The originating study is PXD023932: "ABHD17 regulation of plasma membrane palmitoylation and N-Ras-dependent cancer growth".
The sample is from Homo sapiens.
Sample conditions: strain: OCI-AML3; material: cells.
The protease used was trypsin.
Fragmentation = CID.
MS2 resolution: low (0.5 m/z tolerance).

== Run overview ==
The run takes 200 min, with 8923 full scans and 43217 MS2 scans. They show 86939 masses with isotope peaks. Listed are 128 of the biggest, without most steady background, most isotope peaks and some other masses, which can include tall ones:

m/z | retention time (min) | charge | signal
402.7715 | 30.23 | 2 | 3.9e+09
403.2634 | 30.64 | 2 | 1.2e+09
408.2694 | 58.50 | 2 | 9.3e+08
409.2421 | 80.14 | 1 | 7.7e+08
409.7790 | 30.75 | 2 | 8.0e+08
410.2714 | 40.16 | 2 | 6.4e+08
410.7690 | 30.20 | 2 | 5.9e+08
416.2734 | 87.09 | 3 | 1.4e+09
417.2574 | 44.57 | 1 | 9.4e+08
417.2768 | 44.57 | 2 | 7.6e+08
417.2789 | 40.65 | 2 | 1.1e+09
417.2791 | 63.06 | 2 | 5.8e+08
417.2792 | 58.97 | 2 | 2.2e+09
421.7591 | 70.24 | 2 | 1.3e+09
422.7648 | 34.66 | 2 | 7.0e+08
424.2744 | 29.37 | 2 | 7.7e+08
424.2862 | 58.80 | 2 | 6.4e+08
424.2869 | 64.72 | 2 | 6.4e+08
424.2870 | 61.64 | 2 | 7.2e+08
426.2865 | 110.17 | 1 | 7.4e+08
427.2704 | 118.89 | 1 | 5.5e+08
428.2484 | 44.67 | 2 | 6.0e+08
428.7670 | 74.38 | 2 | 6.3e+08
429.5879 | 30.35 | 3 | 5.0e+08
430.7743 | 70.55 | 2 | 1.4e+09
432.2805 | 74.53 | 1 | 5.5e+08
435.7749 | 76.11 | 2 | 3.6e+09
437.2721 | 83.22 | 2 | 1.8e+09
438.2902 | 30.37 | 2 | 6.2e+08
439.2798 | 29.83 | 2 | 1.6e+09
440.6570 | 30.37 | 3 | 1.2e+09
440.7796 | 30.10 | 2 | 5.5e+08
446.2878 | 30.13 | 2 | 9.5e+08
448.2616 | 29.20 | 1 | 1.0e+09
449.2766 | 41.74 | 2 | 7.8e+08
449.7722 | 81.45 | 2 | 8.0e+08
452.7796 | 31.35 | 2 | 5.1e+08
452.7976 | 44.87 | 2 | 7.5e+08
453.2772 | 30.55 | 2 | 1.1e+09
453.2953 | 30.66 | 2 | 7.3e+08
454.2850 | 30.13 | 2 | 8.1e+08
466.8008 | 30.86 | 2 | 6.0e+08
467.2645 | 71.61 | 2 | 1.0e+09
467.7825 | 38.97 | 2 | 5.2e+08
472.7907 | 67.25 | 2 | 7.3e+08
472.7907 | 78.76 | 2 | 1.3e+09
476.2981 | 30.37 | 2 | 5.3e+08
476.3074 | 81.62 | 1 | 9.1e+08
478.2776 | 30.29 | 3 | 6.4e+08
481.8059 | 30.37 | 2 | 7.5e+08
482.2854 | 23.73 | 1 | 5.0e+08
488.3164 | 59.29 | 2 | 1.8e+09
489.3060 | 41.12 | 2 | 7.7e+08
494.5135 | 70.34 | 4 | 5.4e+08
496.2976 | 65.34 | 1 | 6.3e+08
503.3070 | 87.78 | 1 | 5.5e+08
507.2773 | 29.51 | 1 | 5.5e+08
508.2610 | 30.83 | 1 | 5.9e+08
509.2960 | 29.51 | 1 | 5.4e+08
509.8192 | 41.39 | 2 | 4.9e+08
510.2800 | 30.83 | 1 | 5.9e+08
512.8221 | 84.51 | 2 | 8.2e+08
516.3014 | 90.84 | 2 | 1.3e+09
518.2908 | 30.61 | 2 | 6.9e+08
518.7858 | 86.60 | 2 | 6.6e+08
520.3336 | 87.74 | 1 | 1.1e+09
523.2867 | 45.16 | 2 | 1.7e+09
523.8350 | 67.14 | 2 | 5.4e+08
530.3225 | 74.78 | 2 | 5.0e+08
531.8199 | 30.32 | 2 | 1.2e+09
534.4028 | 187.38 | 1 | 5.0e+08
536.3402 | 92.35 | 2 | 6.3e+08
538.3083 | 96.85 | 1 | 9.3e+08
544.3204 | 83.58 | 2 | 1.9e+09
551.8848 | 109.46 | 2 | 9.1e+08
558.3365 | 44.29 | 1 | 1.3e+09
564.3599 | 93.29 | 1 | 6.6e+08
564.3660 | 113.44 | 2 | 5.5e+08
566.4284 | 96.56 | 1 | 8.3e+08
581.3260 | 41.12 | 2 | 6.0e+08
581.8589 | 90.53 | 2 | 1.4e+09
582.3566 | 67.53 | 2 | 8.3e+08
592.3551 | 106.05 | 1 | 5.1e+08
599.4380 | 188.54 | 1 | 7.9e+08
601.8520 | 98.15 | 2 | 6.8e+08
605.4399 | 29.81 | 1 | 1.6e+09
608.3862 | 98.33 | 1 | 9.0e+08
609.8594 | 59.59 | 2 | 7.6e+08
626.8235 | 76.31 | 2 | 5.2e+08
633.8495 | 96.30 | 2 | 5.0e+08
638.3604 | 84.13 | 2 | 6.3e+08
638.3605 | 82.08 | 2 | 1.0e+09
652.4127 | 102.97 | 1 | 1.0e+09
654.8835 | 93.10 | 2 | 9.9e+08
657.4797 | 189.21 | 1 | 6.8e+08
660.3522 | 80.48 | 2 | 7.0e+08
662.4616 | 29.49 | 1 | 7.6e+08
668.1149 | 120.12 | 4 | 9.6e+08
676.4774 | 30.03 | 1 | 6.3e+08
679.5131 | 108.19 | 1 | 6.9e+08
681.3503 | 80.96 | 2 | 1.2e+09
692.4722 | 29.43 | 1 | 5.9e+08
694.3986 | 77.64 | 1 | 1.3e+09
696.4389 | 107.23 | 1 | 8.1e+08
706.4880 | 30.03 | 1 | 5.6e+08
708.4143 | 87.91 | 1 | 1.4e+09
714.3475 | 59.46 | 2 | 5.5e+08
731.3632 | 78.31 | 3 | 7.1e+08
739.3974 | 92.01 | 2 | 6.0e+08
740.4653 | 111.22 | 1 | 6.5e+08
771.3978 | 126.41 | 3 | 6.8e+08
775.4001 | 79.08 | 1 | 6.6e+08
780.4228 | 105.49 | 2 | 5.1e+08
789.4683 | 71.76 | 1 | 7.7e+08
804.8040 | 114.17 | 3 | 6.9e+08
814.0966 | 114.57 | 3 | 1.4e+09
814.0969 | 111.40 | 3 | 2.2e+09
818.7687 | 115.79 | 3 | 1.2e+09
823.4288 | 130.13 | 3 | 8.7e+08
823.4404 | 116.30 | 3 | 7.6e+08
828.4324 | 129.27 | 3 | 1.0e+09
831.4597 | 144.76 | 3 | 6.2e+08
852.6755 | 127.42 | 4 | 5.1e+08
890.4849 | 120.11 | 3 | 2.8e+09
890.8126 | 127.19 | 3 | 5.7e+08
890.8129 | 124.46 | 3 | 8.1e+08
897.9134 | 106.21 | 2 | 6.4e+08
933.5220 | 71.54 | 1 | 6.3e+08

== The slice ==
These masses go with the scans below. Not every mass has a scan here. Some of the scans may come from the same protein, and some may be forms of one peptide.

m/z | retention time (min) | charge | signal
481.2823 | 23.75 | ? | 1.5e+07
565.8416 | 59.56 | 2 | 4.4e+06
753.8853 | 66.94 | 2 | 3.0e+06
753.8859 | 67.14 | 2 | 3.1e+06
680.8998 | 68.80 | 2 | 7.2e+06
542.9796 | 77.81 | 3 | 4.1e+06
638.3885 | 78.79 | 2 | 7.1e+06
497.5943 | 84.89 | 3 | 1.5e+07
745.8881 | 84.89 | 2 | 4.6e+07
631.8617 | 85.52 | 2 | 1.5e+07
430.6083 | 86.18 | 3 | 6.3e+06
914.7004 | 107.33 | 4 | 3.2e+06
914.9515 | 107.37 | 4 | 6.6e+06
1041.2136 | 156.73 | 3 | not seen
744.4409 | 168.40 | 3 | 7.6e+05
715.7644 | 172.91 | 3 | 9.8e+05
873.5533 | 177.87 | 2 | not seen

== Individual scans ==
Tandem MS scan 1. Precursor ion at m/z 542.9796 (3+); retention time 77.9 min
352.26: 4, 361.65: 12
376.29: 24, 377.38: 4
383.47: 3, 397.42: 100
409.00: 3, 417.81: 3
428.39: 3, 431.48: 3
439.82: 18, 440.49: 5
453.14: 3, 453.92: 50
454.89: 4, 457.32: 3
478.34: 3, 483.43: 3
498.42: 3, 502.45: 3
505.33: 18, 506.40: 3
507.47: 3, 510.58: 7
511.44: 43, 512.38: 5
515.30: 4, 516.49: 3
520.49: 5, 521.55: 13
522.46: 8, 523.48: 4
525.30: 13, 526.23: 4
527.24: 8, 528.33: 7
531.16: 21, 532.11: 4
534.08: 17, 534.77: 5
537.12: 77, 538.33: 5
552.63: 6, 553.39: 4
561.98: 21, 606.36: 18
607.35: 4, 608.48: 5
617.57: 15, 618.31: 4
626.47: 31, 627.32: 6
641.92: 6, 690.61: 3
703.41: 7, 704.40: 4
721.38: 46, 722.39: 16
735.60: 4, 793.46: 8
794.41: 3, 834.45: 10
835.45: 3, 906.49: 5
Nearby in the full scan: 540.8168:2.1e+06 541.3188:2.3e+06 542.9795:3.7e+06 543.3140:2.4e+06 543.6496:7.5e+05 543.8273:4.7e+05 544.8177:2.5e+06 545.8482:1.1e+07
Sequence: [+229.1629]-HIQNAIDTEK[+229.1629] (0.99)
Explained peaks: 376.29 is y1 | 505.33 is y2 | 606.36 is y3 | 721.38 is y4 | 834.45 is y5 | 793.46 is b5 | 397.42 is b5++ | 906.49 is b6 | 453.92 is b6++ | 511.44 is b7++ | 561.98 is b8++ | 626.47 is b9++ | 703.41 is y4-H2O | 617.57 is b9-H2O++ | 361.65 is b4++ or y4++ | 537.12 is prec-H2O+++ | 377.38 is y1 iso1 | 506.40 is y2 iso1 | 607.35 is y3 iso1 | 794.41 is b5 iso1 | 835.45 is y5 iso1

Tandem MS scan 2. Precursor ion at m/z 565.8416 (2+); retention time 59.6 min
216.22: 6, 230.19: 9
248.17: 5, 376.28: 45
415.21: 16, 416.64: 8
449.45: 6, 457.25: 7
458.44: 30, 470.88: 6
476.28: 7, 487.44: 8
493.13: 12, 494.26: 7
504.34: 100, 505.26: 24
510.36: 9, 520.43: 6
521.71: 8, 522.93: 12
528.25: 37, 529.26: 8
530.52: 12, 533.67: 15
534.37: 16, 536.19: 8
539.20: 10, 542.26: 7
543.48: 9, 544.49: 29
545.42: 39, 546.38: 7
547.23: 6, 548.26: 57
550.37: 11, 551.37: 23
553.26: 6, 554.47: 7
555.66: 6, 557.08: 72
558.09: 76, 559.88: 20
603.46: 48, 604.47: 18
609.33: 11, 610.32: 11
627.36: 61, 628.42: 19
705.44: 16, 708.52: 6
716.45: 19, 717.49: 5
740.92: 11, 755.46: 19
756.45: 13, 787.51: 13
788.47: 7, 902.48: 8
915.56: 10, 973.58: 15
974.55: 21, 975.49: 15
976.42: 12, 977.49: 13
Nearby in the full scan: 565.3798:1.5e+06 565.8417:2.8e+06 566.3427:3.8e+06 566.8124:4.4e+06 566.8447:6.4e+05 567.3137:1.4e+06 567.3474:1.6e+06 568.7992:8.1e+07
Sequence: SQQALVQK[+229.1629] (0.99)
Explained peaks: 376.28 is y1 | 504.34 is y2 | 603.46 is y3 | 716.45 is y4 | 787.51 is y5 | 915.56 is y6 | 458.44 is y6++ | 216.22 is b2 | 415.21 is b4 | 528.25 is b5 | 627.36 is b6 | 755.46 is b7 | 510.36 is b5-H2O | 609.33 is b6-H2O | 557.08 is prec-H2O++ | 505.26 is y2 iso1 | 529.26 is b5 iso1 | 604.47 is y3 iso1 | 628.42 is b6 iso1 | 717.49 is y4 iso1 | 788.47 is y5 iso1

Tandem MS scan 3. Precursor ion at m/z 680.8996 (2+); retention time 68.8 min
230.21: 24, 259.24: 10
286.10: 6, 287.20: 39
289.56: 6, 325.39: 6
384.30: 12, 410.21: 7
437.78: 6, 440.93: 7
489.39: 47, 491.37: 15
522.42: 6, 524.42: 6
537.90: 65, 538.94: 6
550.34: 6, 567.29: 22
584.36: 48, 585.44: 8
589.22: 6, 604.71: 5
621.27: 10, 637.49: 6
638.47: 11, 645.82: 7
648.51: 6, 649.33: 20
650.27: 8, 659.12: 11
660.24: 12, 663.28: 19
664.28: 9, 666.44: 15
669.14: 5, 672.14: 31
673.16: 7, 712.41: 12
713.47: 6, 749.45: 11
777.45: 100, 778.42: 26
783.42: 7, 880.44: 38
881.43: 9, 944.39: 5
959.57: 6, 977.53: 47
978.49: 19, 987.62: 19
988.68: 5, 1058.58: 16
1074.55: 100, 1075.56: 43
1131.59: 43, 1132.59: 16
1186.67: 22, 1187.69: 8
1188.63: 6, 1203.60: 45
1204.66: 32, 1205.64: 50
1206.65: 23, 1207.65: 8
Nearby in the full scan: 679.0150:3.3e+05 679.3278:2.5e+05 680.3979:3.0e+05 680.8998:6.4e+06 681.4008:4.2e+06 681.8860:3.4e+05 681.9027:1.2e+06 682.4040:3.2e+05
Sequence: [+229.1629]-GPPPAQPLAQR (0.99)
Explained peaks: 584.36 is y5 | 712.41 is y6 | 783.42 is y7 | 880.44 is y8 | 440.93 is y8++ | 977.53 is y9 | 489.39 is y9++ | 1074.55 is y10 | 537.90 is y10++ | 287.20 is b1 | 384.30 is b2 | 649.33 is b5 | 777.45 is b6 | 987.62 is b8 | 1058.58 is b9 | 1186.67 is b10 | 286.10 is y2-NH3 | 567.29 is y5-NH3 | 259.24 is a1 | 550.34 is a4 | 749.45 is a6 | 672.14 is prec-H2O++ | 585.44 is y5 iso1 | 650.27 is b5 iso1 | 713.47 is y6 iso1 | 778.42 is b6 iso1 | 881.43 is y8 iso1 | 978.49 is y9 iso1 | 988.68 is b8 iso1 | 1075.56 is y10 iso1 | 1187.69 is b10 iso1

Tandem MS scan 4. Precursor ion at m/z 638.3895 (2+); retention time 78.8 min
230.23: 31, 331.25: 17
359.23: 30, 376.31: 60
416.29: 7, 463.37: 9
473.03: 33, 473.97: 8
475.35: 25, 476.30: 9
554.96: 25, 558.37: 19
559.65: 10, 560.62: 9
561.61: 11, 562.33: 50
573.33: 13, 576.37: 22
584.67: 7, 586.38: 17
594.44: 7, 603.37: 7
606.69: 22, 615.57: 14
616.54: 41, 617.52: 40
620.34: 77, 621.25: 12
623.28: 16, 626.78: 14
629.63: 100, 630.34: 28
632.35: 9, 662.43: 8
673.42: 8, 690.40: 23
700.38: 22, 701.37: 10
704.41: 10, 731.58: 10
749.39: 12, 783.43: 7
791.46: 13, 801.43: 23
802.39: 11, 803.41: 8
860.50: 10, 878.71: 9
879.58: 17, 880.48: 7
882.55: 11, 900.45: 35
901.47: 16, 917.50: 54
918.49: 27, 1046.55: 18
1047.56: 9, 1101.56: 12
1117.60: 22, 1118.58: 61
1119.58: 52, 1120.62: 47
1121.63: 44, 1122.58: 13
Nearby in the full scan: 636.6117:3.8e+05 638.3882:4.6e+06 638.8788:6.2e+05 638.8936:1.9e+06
Sequence: [+229.1629]-EGGLNTVK[+229.1629] (0.99)
Explained peaks: 376.31 is y1 | 475.35 is y2 | 576.37 is y3 | 690.40 is y4 | 860.50 is y6 | 917.50 is y7 | 359.23 is b1 | 416.29 is b2 | 586.38 is b4 | 700.38 is b5 | 801.43 is b6 | 900.45 is b7 | 673.42 is y4-NH3 | 783.43 is b6-H2O | 882.55 is b7-H2O | 331.25 is a1 | 558.37 is y3-H2O or a4 | 629.63 is prec-H2O++ | 476.30 is y2 iso1 | 701.37 is b5 iso1 | 802.39 is b6 iso1 | 901.47 is b7 iso1 | 918.49 is y7 iso1

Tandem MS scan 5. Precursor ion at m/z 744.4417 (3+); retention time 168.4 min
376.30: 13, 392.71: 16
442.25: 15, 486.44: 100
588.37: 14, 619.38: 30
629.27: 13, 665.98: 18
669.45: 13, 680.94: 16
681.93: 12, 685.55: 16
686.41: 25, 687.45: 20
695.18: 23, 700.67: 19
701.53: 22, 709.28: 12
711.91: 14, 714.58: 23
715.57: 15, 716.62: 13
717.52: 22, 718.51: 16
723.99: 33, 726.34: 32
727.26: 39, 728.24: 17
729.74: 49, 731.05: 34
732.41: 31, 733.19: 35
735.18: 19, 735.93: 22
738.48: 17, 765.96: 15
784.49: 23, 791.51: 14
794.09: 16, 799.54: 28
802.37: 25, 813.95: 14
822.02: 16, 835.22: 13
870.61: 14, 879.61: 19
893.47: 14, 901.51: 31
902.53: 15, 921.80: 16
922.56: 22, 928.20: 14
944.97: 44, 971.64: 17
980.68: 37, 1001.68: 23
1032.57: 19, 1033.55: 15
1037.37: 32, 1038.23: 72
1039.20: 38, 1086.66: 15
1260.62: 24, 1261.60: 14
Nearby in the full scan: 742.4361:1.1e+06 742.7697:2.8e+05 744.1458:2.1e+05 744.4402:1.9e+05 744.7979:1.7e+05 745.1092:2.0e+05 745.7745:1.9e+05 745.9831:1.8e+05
Sequence: [+229.1629]-IMNLTVMLDTALGK[+229.1629]PR (0.99)
Explained peaks: 629.27 is y3 | 686.41 is y4 | 799.54 is y5 | 870.61 is y6 | 971.64 is y7 | 486.44 is y7++ | 1086.66 is y8 | 665.98 is y10++ | 765.96 is y12++ | 879.61 is y14++ | 944.97 is y15++ | 588.37 is b3 | 701.53 is b4 | 901.51 is b6 | 1032.57 is b7 | 1260.62 is b9 | 980.68 is b14++ | 802.37 is b5 or b13++ | 738.48 is prec-H2O+++ | 902.53 is b6 iso1 | 1033.55 is b7 iso1 | 1261.60 is b9 iso1

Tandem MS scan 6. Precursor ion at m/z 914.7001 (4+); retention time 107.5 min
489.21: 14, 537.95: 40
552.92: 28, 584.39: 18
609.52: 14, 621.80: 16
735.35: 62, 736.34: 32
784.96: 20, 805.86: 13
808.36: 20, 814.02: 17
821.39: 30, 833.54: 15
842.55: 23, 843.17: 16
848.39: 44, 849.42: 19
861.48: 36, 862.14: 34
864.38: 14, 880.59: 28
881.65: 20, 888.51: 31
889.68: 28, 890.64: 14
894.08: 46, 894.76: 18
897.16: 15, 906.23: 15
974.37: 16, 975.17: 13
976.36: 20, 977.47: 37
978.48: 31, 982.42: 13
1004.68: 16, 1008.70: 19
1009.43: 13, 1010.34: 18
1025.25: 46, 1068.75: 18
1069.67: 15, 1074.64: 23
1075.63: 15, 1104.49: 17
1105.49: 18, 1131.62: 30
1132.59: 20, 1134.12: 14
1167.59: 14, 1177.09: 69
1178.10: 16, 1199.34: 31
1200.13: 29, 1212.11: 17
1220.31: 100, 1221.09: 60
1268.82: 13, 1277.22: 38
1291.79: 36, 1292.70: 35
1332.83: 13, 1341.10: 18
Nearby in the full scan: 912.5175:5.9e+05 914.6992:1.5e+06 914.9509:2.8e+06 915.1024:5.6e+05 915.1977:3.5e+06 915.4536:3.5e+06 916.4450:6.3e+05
Relative to scan 3, this peptide measures about 2294.99 Da heavier. Recurring here: that scan's y5, y8, y9, y10 and y10++.
Sequence: [+229.1629]-DFQDIQQLSSEENDHPFHQGPPPAQPLAQR (0.99)
Explained peaks: 584.39 is y5 | 880.59 is y8 | 977.47 is y9 | 1074.64 is y10 | 537.95 is y10++ | 1131.62 is y11 | 821.39 is y15++ | 1068.75 is y19++ | 784.96 is y21+++ | 1220.31 is y22++ | 814.02 is y22+++ | 1341.10 is y24++ | 735.35 is b4 | 848.39 is b5 | 1104.49 is b7 | 1008.70 is b15++ | 1199.34 is b18++ | 1291.79 is b20++ | 861.48 is b20+++ | 894.08 is b21+++ or y24+++ | 736.34 is b4 iso1 | 849.42 is b5 iso1 | 881.65 is y8 iso1 | 1075.63 is y10 iso1 | 1132.59 is y11 iso1

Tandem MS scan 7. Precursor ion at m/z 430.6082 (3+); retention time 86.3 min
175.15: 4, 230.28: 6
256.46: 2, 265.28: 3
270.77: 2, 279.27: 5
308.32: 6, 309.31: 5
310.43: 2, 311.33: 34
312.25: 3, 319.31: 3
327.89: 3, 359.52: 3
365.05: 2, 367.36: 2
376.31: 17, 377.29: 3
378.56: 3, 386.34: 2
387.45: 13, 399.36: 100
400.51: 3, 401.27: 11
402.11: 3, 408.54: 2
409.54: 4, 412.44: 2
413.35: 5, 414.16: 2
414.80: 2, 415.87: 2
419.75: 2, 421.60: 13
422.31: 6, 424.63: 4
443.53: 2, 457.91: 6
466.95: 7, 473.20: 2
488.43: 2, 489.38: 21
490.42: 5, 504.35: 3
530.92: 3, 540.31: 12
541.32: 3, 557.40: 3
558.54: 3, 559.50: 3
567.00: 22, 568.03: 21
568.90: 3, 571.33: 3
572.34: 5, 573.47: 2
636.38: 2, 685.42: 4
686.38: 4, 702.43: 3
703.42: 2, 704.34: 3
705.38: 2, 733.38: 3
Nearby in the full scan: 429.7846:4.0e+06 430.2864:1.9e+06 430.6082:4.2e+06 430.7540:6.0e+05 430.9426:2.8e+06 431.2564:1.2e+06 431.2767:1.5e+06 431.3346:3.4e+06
Sequence: [+229.1629]-RGNPFLK[+229.1629] (0.99)
Explained peaks: 376.31 is y1 | 489.38 is y2 | 733.38 is y4 | 386.34 is b1 | 557.40 is b3 | 401.27 is b5++ | 540.31 is b3-NH3 | 377.29 is y1 iso1 | 490.42 is y2 iso1 | 541.32 is b3-NH3 iso1

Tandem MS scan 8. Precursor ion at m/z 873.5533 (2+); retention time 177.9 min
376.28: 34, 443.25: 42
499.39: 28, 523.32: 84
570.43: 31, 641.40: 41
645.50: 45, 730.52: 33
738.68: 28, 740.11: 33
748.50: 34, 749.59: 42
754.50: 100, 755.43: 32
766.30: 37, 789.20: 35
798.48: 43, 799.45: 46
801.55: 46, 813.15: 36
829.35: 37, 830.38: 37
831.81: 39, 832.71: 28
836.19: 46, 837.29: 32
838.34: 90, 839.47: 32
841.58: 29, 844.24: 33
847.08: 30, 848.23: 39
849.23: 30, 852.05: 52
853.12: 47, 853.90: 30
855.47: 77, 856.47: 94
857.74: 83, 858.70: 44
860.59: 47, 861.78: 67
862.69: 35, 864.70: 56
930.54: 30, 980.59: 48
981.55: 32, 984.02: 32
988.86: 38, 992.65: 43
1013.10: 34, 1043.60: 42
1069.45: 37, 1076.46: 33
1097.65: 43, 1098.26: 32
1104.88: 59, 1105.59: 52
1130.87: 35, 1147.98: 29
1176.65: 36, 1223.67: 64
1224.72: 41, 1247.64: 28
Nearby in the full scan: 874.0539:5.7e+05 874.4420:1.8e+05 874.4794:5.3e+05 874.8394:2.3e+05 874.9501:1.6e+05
Sequence: [+229.1629]-VGLAALIIQDFK[+229.1629] (0.99)
Explained peaks: 376.28 is y1 | 523.32 is y2 | 766.30 is y4 | 992.65 is y6 | 1105.59 is y7 | 1176.65 is y8 | 1247.64 is y9 | 499.39 is b3 | 570.43 is b4 | 641.40 is b5 | 754.50 is b6 | 980.59 is b8 | 1223.67 is b10 | 864.70 is prec-H2O++ | 755.43 is b6 iso1 | 981.55 is b8 iso1 | 1224.72 is b10 iso1

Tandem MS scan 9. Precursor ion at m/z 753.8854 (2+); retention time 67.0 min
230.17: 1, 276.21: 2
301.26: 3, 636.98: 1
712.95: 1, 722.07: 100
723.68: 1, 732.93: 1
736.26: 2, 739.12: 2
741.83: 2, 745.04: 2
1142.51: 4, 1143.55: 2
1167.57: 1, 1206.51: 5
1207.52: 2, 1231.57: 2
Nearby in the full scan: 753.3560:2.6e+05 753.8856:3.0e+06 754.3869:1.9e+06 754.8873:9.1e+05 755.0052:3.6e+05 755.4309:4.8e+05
Sequence: [+229.1629]-APMAAQGM[+15.9949]VETR (0.30); [+229.1629]-APM[+15.9949]AAQGMVETR (0.30)
Explained peaks, taking the likeliest candidate: 276.21 is y2 | 1206.51 is y11 | 301.26 is b1 | 1231.57 is b10 | 745.04 is prec-H2O++ | 1207.52 is y11 iso1

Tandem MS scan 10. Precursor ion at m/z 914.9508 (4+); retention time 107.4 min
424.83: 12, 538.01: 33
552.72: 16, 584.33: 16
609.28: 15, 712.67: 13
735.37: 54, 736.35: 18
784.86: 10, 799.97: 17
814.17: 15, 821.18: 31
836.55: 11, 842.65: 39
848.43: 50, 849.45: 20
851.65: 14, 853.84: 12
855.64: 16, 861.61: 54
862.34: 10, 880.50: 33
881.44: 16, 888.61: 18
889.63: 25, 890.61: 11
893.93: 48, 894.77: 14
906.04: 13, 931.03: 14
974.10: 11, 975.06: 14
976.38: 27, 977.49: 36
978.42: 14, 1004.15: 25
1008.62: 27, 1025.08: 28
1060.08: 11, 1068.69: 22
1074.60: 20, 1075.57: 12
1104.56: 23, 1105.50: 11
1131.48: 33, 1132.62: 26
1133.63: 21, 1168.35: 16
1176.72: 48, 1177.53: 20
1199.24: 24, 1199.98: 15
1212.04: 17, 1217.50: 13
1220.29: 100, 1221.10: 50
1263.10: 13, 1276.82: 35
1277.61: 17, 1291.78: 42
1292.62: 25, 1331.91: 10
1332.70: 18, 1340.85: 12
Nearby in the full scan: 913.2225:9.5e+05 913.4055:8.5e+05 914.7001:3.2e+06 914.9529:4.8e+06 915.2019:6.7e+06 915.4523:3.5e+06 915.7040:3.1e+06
Sequence: [+229.1629]-DFQDIQQLSSEENDHPFHQGPPPAQPLAQR selected as M+1 (0.99)
Explained peaks: 584.33 is y5 | 880.50 is y8 | 977.49 is y9 | 1074.60 is y10 | 538.01 is y10++ | 1131.48 is y11 | 821.18 is y15++ | 889.63 is y16++ | 1004.15 is y18++ | 1068.69 is y19++ | 1176.72 is y21++ | 1220.29 is y22++ | 1276.82 is y23++ | 1340.85 is y24++ | 735.37 is b4 | 848.43 is b5 | 1104.56 is b7 | 1008.62 is b15++ | 1199.24 is b18++ | 1263.10 is b19++ | 842.65 is b19+++ | 1291.78 is b20++ | 861.61 is b20+++ | 893.93 is b21+++ | 736.35 is b4 iso1 | 849.45 is b5 iso1 | 881.44 is y8 iso1 | 978.42 is y9 iso1 | 1075.57 is y10 iso1 | 1105.50 is b7 iso1 | 1132.62 is y11 iso1

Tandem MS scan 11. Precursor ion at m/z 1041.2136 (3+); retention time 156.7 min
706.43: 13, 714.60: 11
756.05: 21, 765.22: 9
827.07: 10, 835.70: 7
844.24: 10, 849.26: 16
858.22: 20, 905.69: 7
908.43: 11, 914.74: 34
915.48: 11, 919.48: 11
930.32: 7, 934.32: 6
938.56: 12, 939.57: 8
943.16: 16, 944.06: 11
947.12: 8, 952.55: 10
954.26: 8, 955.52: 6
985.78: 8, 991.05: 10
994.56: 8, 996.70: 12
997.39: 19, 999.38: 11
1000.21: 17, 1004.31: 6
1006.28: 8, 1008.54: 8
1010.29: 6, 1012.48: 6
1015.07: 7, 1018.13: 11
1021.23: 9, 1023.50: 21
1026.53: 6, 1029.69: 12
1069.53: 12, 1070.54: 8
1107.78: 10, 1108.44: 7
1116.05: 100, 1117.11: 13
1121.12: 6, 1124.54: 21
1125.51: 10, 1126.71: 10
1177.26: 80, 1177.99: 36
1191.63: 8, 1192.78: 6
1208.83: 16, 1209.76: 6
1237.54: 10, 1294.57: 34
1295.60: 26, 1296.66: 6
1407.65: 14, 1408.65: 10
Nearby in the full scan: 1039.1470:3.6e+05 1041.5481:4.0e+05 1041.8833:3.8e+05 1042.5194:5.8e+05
Sequence: [+229.1629]-FIVQHTNPFNTWIGLTDSDGSWK[+229.1629] (0.99)
Explained peaks: 706.43 is y4 | 908.43 is y6 | 1023.50 is y7 | 1124.54 is y8 | 1237.54 is y9 | 1294.57 is y10 | 1407.65 is y11 | 955.52 is b6 | 1069.53 is b7 | 714.60 is b10++ | 765.22 is b11++ | 858.22 is b12++ | 914.74 is b13++ | 943.16 is b14++ | 1107.78 is b17++ | 1208.83 is b19++ | 756.05 is b11-H2O++ | 1070.54 is b7 iso1 | 1125.51 is y8 iso1 | 1295.60 is y10 iso1 | 1408.65 is y11 iso1

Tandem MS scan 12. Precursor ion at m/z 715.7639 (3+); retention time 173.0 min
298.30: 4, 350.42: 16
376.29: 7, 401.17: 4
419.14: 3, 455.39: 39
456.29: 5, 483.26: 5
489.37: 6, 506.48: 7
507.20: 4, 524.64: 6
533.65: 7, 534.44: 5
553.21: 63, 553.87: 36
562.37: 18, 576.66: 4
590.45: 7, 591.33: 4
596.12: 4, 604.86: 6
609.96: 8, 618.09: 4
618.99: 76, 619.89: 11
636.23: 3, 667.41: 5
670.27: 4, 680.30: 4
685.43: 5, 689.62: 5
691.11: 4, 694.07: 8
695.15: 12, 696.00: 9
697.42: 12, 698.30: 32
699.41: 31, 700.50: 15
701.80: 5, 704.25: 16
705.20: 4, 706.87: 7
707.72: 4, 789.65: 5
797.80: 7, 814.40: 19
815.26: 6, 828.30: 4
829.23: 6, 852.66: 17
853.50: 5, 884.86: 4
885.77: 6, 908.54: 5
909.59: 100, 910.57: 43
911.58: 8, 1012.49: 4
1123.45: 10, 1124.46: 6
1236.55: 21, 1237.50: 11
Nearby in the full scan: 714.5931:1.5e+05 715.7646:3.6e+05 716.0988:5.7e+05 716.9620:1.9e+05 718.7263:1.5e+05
Sequence: [+229.1629]-FMDASALTGIPLPLIK[+229.1629] (0.99)
Explained peaks: 376.29 is y1 | 489.37 is y2 | 699.41 is y4 | 350.42 is y4++ | 909.59 is y6 | 455.39 is y6++ | 1123.45 is b9 | 562.37 is b9++ | 1236.55 is b10 | 618.99 is b10++ | 667.41 is b11++ | 553.21 is b9-H2O++ | 609.96 is b10-H2O++ | 700.50 is y4 iso1 | 910.57 is y6 iso1 | 1124.46 is b9 iso1 | 1237.50 is b10 iso1

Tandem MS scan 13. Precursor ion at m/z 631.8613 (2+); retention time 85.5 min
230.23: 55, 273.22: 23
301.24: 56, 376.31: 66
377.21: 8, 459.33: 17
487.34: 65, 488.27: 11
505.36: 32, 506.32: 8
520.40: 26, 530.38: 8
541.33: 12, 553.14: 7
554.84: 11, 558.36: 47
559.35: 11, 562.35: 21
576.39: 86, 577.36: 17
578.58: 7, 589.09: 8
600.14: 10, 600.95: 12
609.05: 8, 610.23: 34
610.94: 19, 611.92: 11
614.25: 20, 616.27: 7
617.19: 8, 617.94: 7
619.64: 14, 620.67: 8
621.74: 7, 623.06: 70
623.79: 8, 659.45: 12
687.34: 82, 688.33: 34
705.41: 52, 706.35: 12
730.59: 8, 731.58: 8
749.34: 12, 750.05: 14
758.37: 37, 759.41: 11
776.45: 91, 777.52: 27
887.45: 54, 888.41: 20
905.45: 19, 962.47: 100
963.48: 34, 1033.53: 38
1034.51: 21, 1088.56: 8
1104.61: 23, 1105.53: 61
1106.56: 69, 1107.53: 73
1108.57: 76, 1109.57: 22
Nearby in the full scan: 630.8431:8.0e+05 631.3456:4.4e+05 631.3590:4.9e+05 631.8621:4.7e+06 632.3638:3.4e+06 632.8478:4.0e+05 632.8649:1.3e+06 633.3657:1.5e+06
Sequence: [+229.1629]-AWAEAEK[+229.1629] (0.99)
Explained peaks: 376.31 is y1 | 505.36 is y2 | 576.39 is y3 | 705.41 is y4 | 776.45 is y5 | 962.47 is y6 | 301.24 is b1 | 487.34 is b2 | 558.36 is b3 | 687.34 is b4 | 758.37 is b5 | 887.45 is b6 | 541.33 is b3-NH3 | 273.22 is a1 | 459.33 is a2 | 530.38 is a3 | 623.06 is prec-H2O++ | 377.21 is y1 iso1 | 506.32 is y2 iso1 | 577.36 is y3 iso1 | 688.33 is b4 iso1 | 706.35 is y4 iso1 | 777.52 is y5 iso1 | 888.41 is b6 iso1 | 963.48 is y6 iso1

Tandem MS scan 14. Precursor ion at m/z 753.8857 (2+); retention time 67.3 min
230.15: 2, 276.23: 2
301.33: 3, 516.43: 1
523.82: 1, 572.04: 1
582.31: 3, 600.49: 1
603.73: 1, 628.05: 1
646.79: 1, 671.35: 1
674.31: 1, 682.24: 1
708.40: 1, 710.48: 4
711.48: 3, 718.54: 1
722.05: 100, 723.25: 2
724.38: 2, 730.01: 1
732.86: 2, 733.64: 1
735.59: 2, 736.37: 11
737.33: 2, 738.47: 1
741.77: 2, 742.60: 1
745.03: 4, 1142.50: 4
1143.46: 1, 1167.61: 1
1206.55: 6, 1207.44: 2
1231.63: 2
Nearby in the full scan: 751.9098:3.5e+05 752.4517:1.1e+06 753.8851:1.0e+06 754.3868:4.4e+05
Sequence: [+229.1629]-APMAAQGM[+15.9949]VETR (0.90)
Explained peaks: 276.23 is y2 | 1206.55 is y11 | 301.33 is b1 | 1231.63 is b10 | 582.31 is b4-H2O | 745.03 is prec-H2O++ | 1207.44 is y11 iso1

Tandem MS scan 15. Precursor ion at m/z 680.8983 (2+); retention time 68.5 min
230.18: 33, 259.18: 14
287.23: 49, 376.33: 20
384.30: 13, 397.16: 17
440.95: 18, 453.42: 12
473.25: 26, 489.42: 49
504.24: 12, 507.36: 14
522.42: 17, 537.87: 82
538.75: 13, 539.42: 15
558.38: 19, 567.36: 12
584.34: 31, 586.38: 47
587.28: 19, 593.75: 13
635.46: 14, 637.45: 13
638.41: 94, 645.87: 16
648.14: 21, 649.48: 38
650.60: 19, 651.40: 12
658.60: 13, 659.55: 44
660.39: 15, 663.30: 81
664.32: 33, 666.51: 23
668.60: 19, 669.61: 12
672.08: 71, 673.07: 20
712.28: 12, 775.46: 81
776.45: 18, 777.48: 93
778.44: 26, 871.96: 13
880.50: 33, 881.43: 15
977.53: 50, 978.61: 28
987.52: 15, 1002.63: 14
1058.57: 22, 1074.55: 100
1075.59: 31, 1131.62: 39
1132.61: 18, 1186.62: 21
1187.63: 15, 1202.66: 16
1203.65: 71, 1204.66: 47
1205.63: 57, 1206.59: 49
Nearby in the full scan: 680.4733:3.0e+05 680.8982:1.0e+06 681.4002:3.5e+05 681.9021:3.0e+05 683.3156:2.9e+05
The same precursor as scan 3 and at about the same time. The peaks in common include scan 3's y5, y6, y8, y8++, y9, y9++, y10 and y10++.
Sequence: [+229.1629]-GPPPAQPLAQR (0.99)
Explained peaks: 584.34 is y5 | 712.28 is y6 | 880.50 is y8 | 440.95 is y8++ | 977.53 is y9 | 489.42 is y9++ | 1074.55 is y10 | 537.87 is y10++ | 287.23 is b1 | 384.30 is b2 | 649.48 is b5 | 777.48 is b6 | 987.52 is b8 | 1058.57 is b9 | 1186.62 is b10 | 567.36 is y5-NH3 | 259.18 is a1 | 453.42 is a3 | 672.08 is prec-H2O++ | 650.60 is b5 iso1 | 778.44 is b6 iso1 | 881.43 is y8 iso1 | 978.61 is y9 iso1 | 1075.59 is y10 iso1 | 1187.63 is b10 iso1

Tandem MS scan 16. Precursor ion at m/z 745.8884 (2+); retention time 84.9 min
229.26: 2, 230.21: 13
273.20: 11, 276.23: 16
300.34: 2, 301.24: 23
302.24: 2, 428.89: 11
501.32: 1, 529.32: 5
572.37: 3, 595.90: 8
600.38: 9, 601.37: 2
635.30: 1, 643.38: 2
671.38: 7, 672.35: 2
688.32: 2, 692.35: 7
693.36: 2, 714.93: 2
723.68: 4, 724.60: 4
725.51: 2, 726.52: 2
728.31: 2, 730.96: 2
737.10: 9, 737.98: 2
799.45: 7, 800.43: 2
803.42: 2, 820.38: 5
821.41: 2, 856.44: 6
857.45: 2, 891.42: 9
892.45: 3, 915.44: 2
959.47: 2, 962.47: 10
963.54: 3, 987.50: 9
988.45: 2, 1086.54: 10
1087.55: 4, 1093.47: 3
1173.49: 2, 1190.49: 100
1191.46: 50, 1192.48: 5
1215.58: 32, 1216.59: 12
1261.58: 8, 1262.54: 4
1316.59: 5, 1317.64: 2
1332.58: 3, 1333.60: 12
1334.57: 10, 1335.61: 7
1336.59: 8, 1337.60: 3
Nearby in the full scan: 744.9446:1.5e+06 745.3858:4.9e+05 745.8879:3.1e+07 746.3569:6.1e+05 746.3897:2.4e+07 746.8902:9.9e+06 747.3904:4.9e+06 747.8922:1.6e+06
Compared with scan 14, this peptide measures about 15.99 Da lighter. Shared peaks include that scan's b1 and y2. Shifted by that mass: scan 14's b10 to 1215.58, y11 to 1190.49.
Sequence: [+229.1629]-APMAAQGMVETR (0.99)
Explained peaks: 276.23 is y2 | 635.30 is y5 | 692.35 is y6 | 820.38 is y7 | 891.42 is y8 | 962.47 is y9 | 1093.47 is y10 | 1190.49 is y11 | 595.90 is y11++ | 301.24 is b1 | 529.32 is b3 | 600.38 is b4 | 671.38 is b5 | 799.45 is b6 | 856.44 is b7 | 987.50 is b8 | 1086.54 is b9 | 1215.58 is b10 | 1316.59 is b11 | 803.42 is y7-NH3 | 273.20 is a1 | 501.32 is a3 | 572.37 is a4 | 737.10 is prec-H2O++ | 601.37 is b4 iso1 | 672.35 is b5 iso1 | 693.36 is y6 iso1 | 800.43 is b6 iso1 | 821.41 is y7 iso1 | 857.45 is b7 iso1 | 892.45 is y8 iso1 | 963.54 is y9 iso1 | 988.45 is b8 iso1 | 1087.55 is b9 iso1 | 1191.46 is y11 iso1 | 1216.59 is b10 iso1 | 1317.64 is b11 iso1

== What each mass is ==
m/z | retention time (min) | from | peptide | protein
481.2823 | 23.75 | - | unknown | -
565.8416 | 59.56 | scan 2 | SQQALVQK[+229.1629] | ATP5PB
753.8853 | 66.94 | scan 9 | [+229.1629]-APMAAQGM[+15.9949]VETR (only a guess) | GNA13, if the peptide is right
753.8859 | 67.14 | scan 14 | [+229.1629]-APMAAQGM[+15.9949]VETR | GNA13
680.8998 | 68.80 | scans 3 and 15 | [+229.1629]-GPPPAQPLAQR | ASGR2
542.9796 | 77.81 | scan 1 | [+229.1629]-HIQNAIDTEK[+229.1629] | ATP5PB
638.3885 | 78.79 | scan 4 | [+229.1629]-EGGLNTVK[+229.1629] | B4GALT7
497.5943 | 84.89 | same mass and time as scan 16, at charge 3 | [+229.1629]-APMAAQGMVETR | GNA13
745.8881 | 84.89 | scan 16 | [+229.1629]-APMAAQGMVETR | GNA13
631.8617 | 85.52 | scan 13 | [+229.1629]-AWAEAEK[+229.1629] | ASGR2
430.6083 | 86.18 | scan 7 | [+229.1629]-RGNPFLK[+229.1629] | ASGR2
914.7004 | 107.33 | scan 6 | [+229.1629]-DFQDIQQLSSEENDHPFHQGPPPAQPLAQR | a variant or close relative of ASGR2
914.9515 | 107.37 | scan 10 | [+229.1629]-DFQDIQQLSSEENDHPFHQGPPPAQPLAQR selected as M+1 | a variant or close relative of ASGR2
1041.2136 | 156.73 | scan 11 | [+229.1629]-FIVQHTNPFNTWIGLTDSDGSWK[+229.1629] | ASGR2
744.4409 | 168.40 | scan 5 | [+229.1629]-IMNLTVMLDTALGK[+229.1629]PR | NUDCD1
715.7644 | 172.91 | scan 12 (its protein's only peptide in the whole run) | [+229.1629]-FMDASALTGIPLPLIK[+229.1629] | CDK2 (rests on one peptide)
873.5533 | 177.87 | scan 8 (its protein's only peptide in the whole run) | [+229.1629]-VGLAALIIQDFK[+229.1629] | RARS2 (rests on one peptide)

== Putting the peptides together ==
- Scans 1 and 2: 2 peptides of ATP synthase peripheral stalk subunit b, mitochondrial (ATP5PB, P24539). These scans cover residues 145-162 of its 256 residues.
- Scans 3, 6, 7, 10, 11, 13 and 15: 5 peptides of Asialoglycoprotein receptor 2 (ASGR2, P07307) or of its close relatives.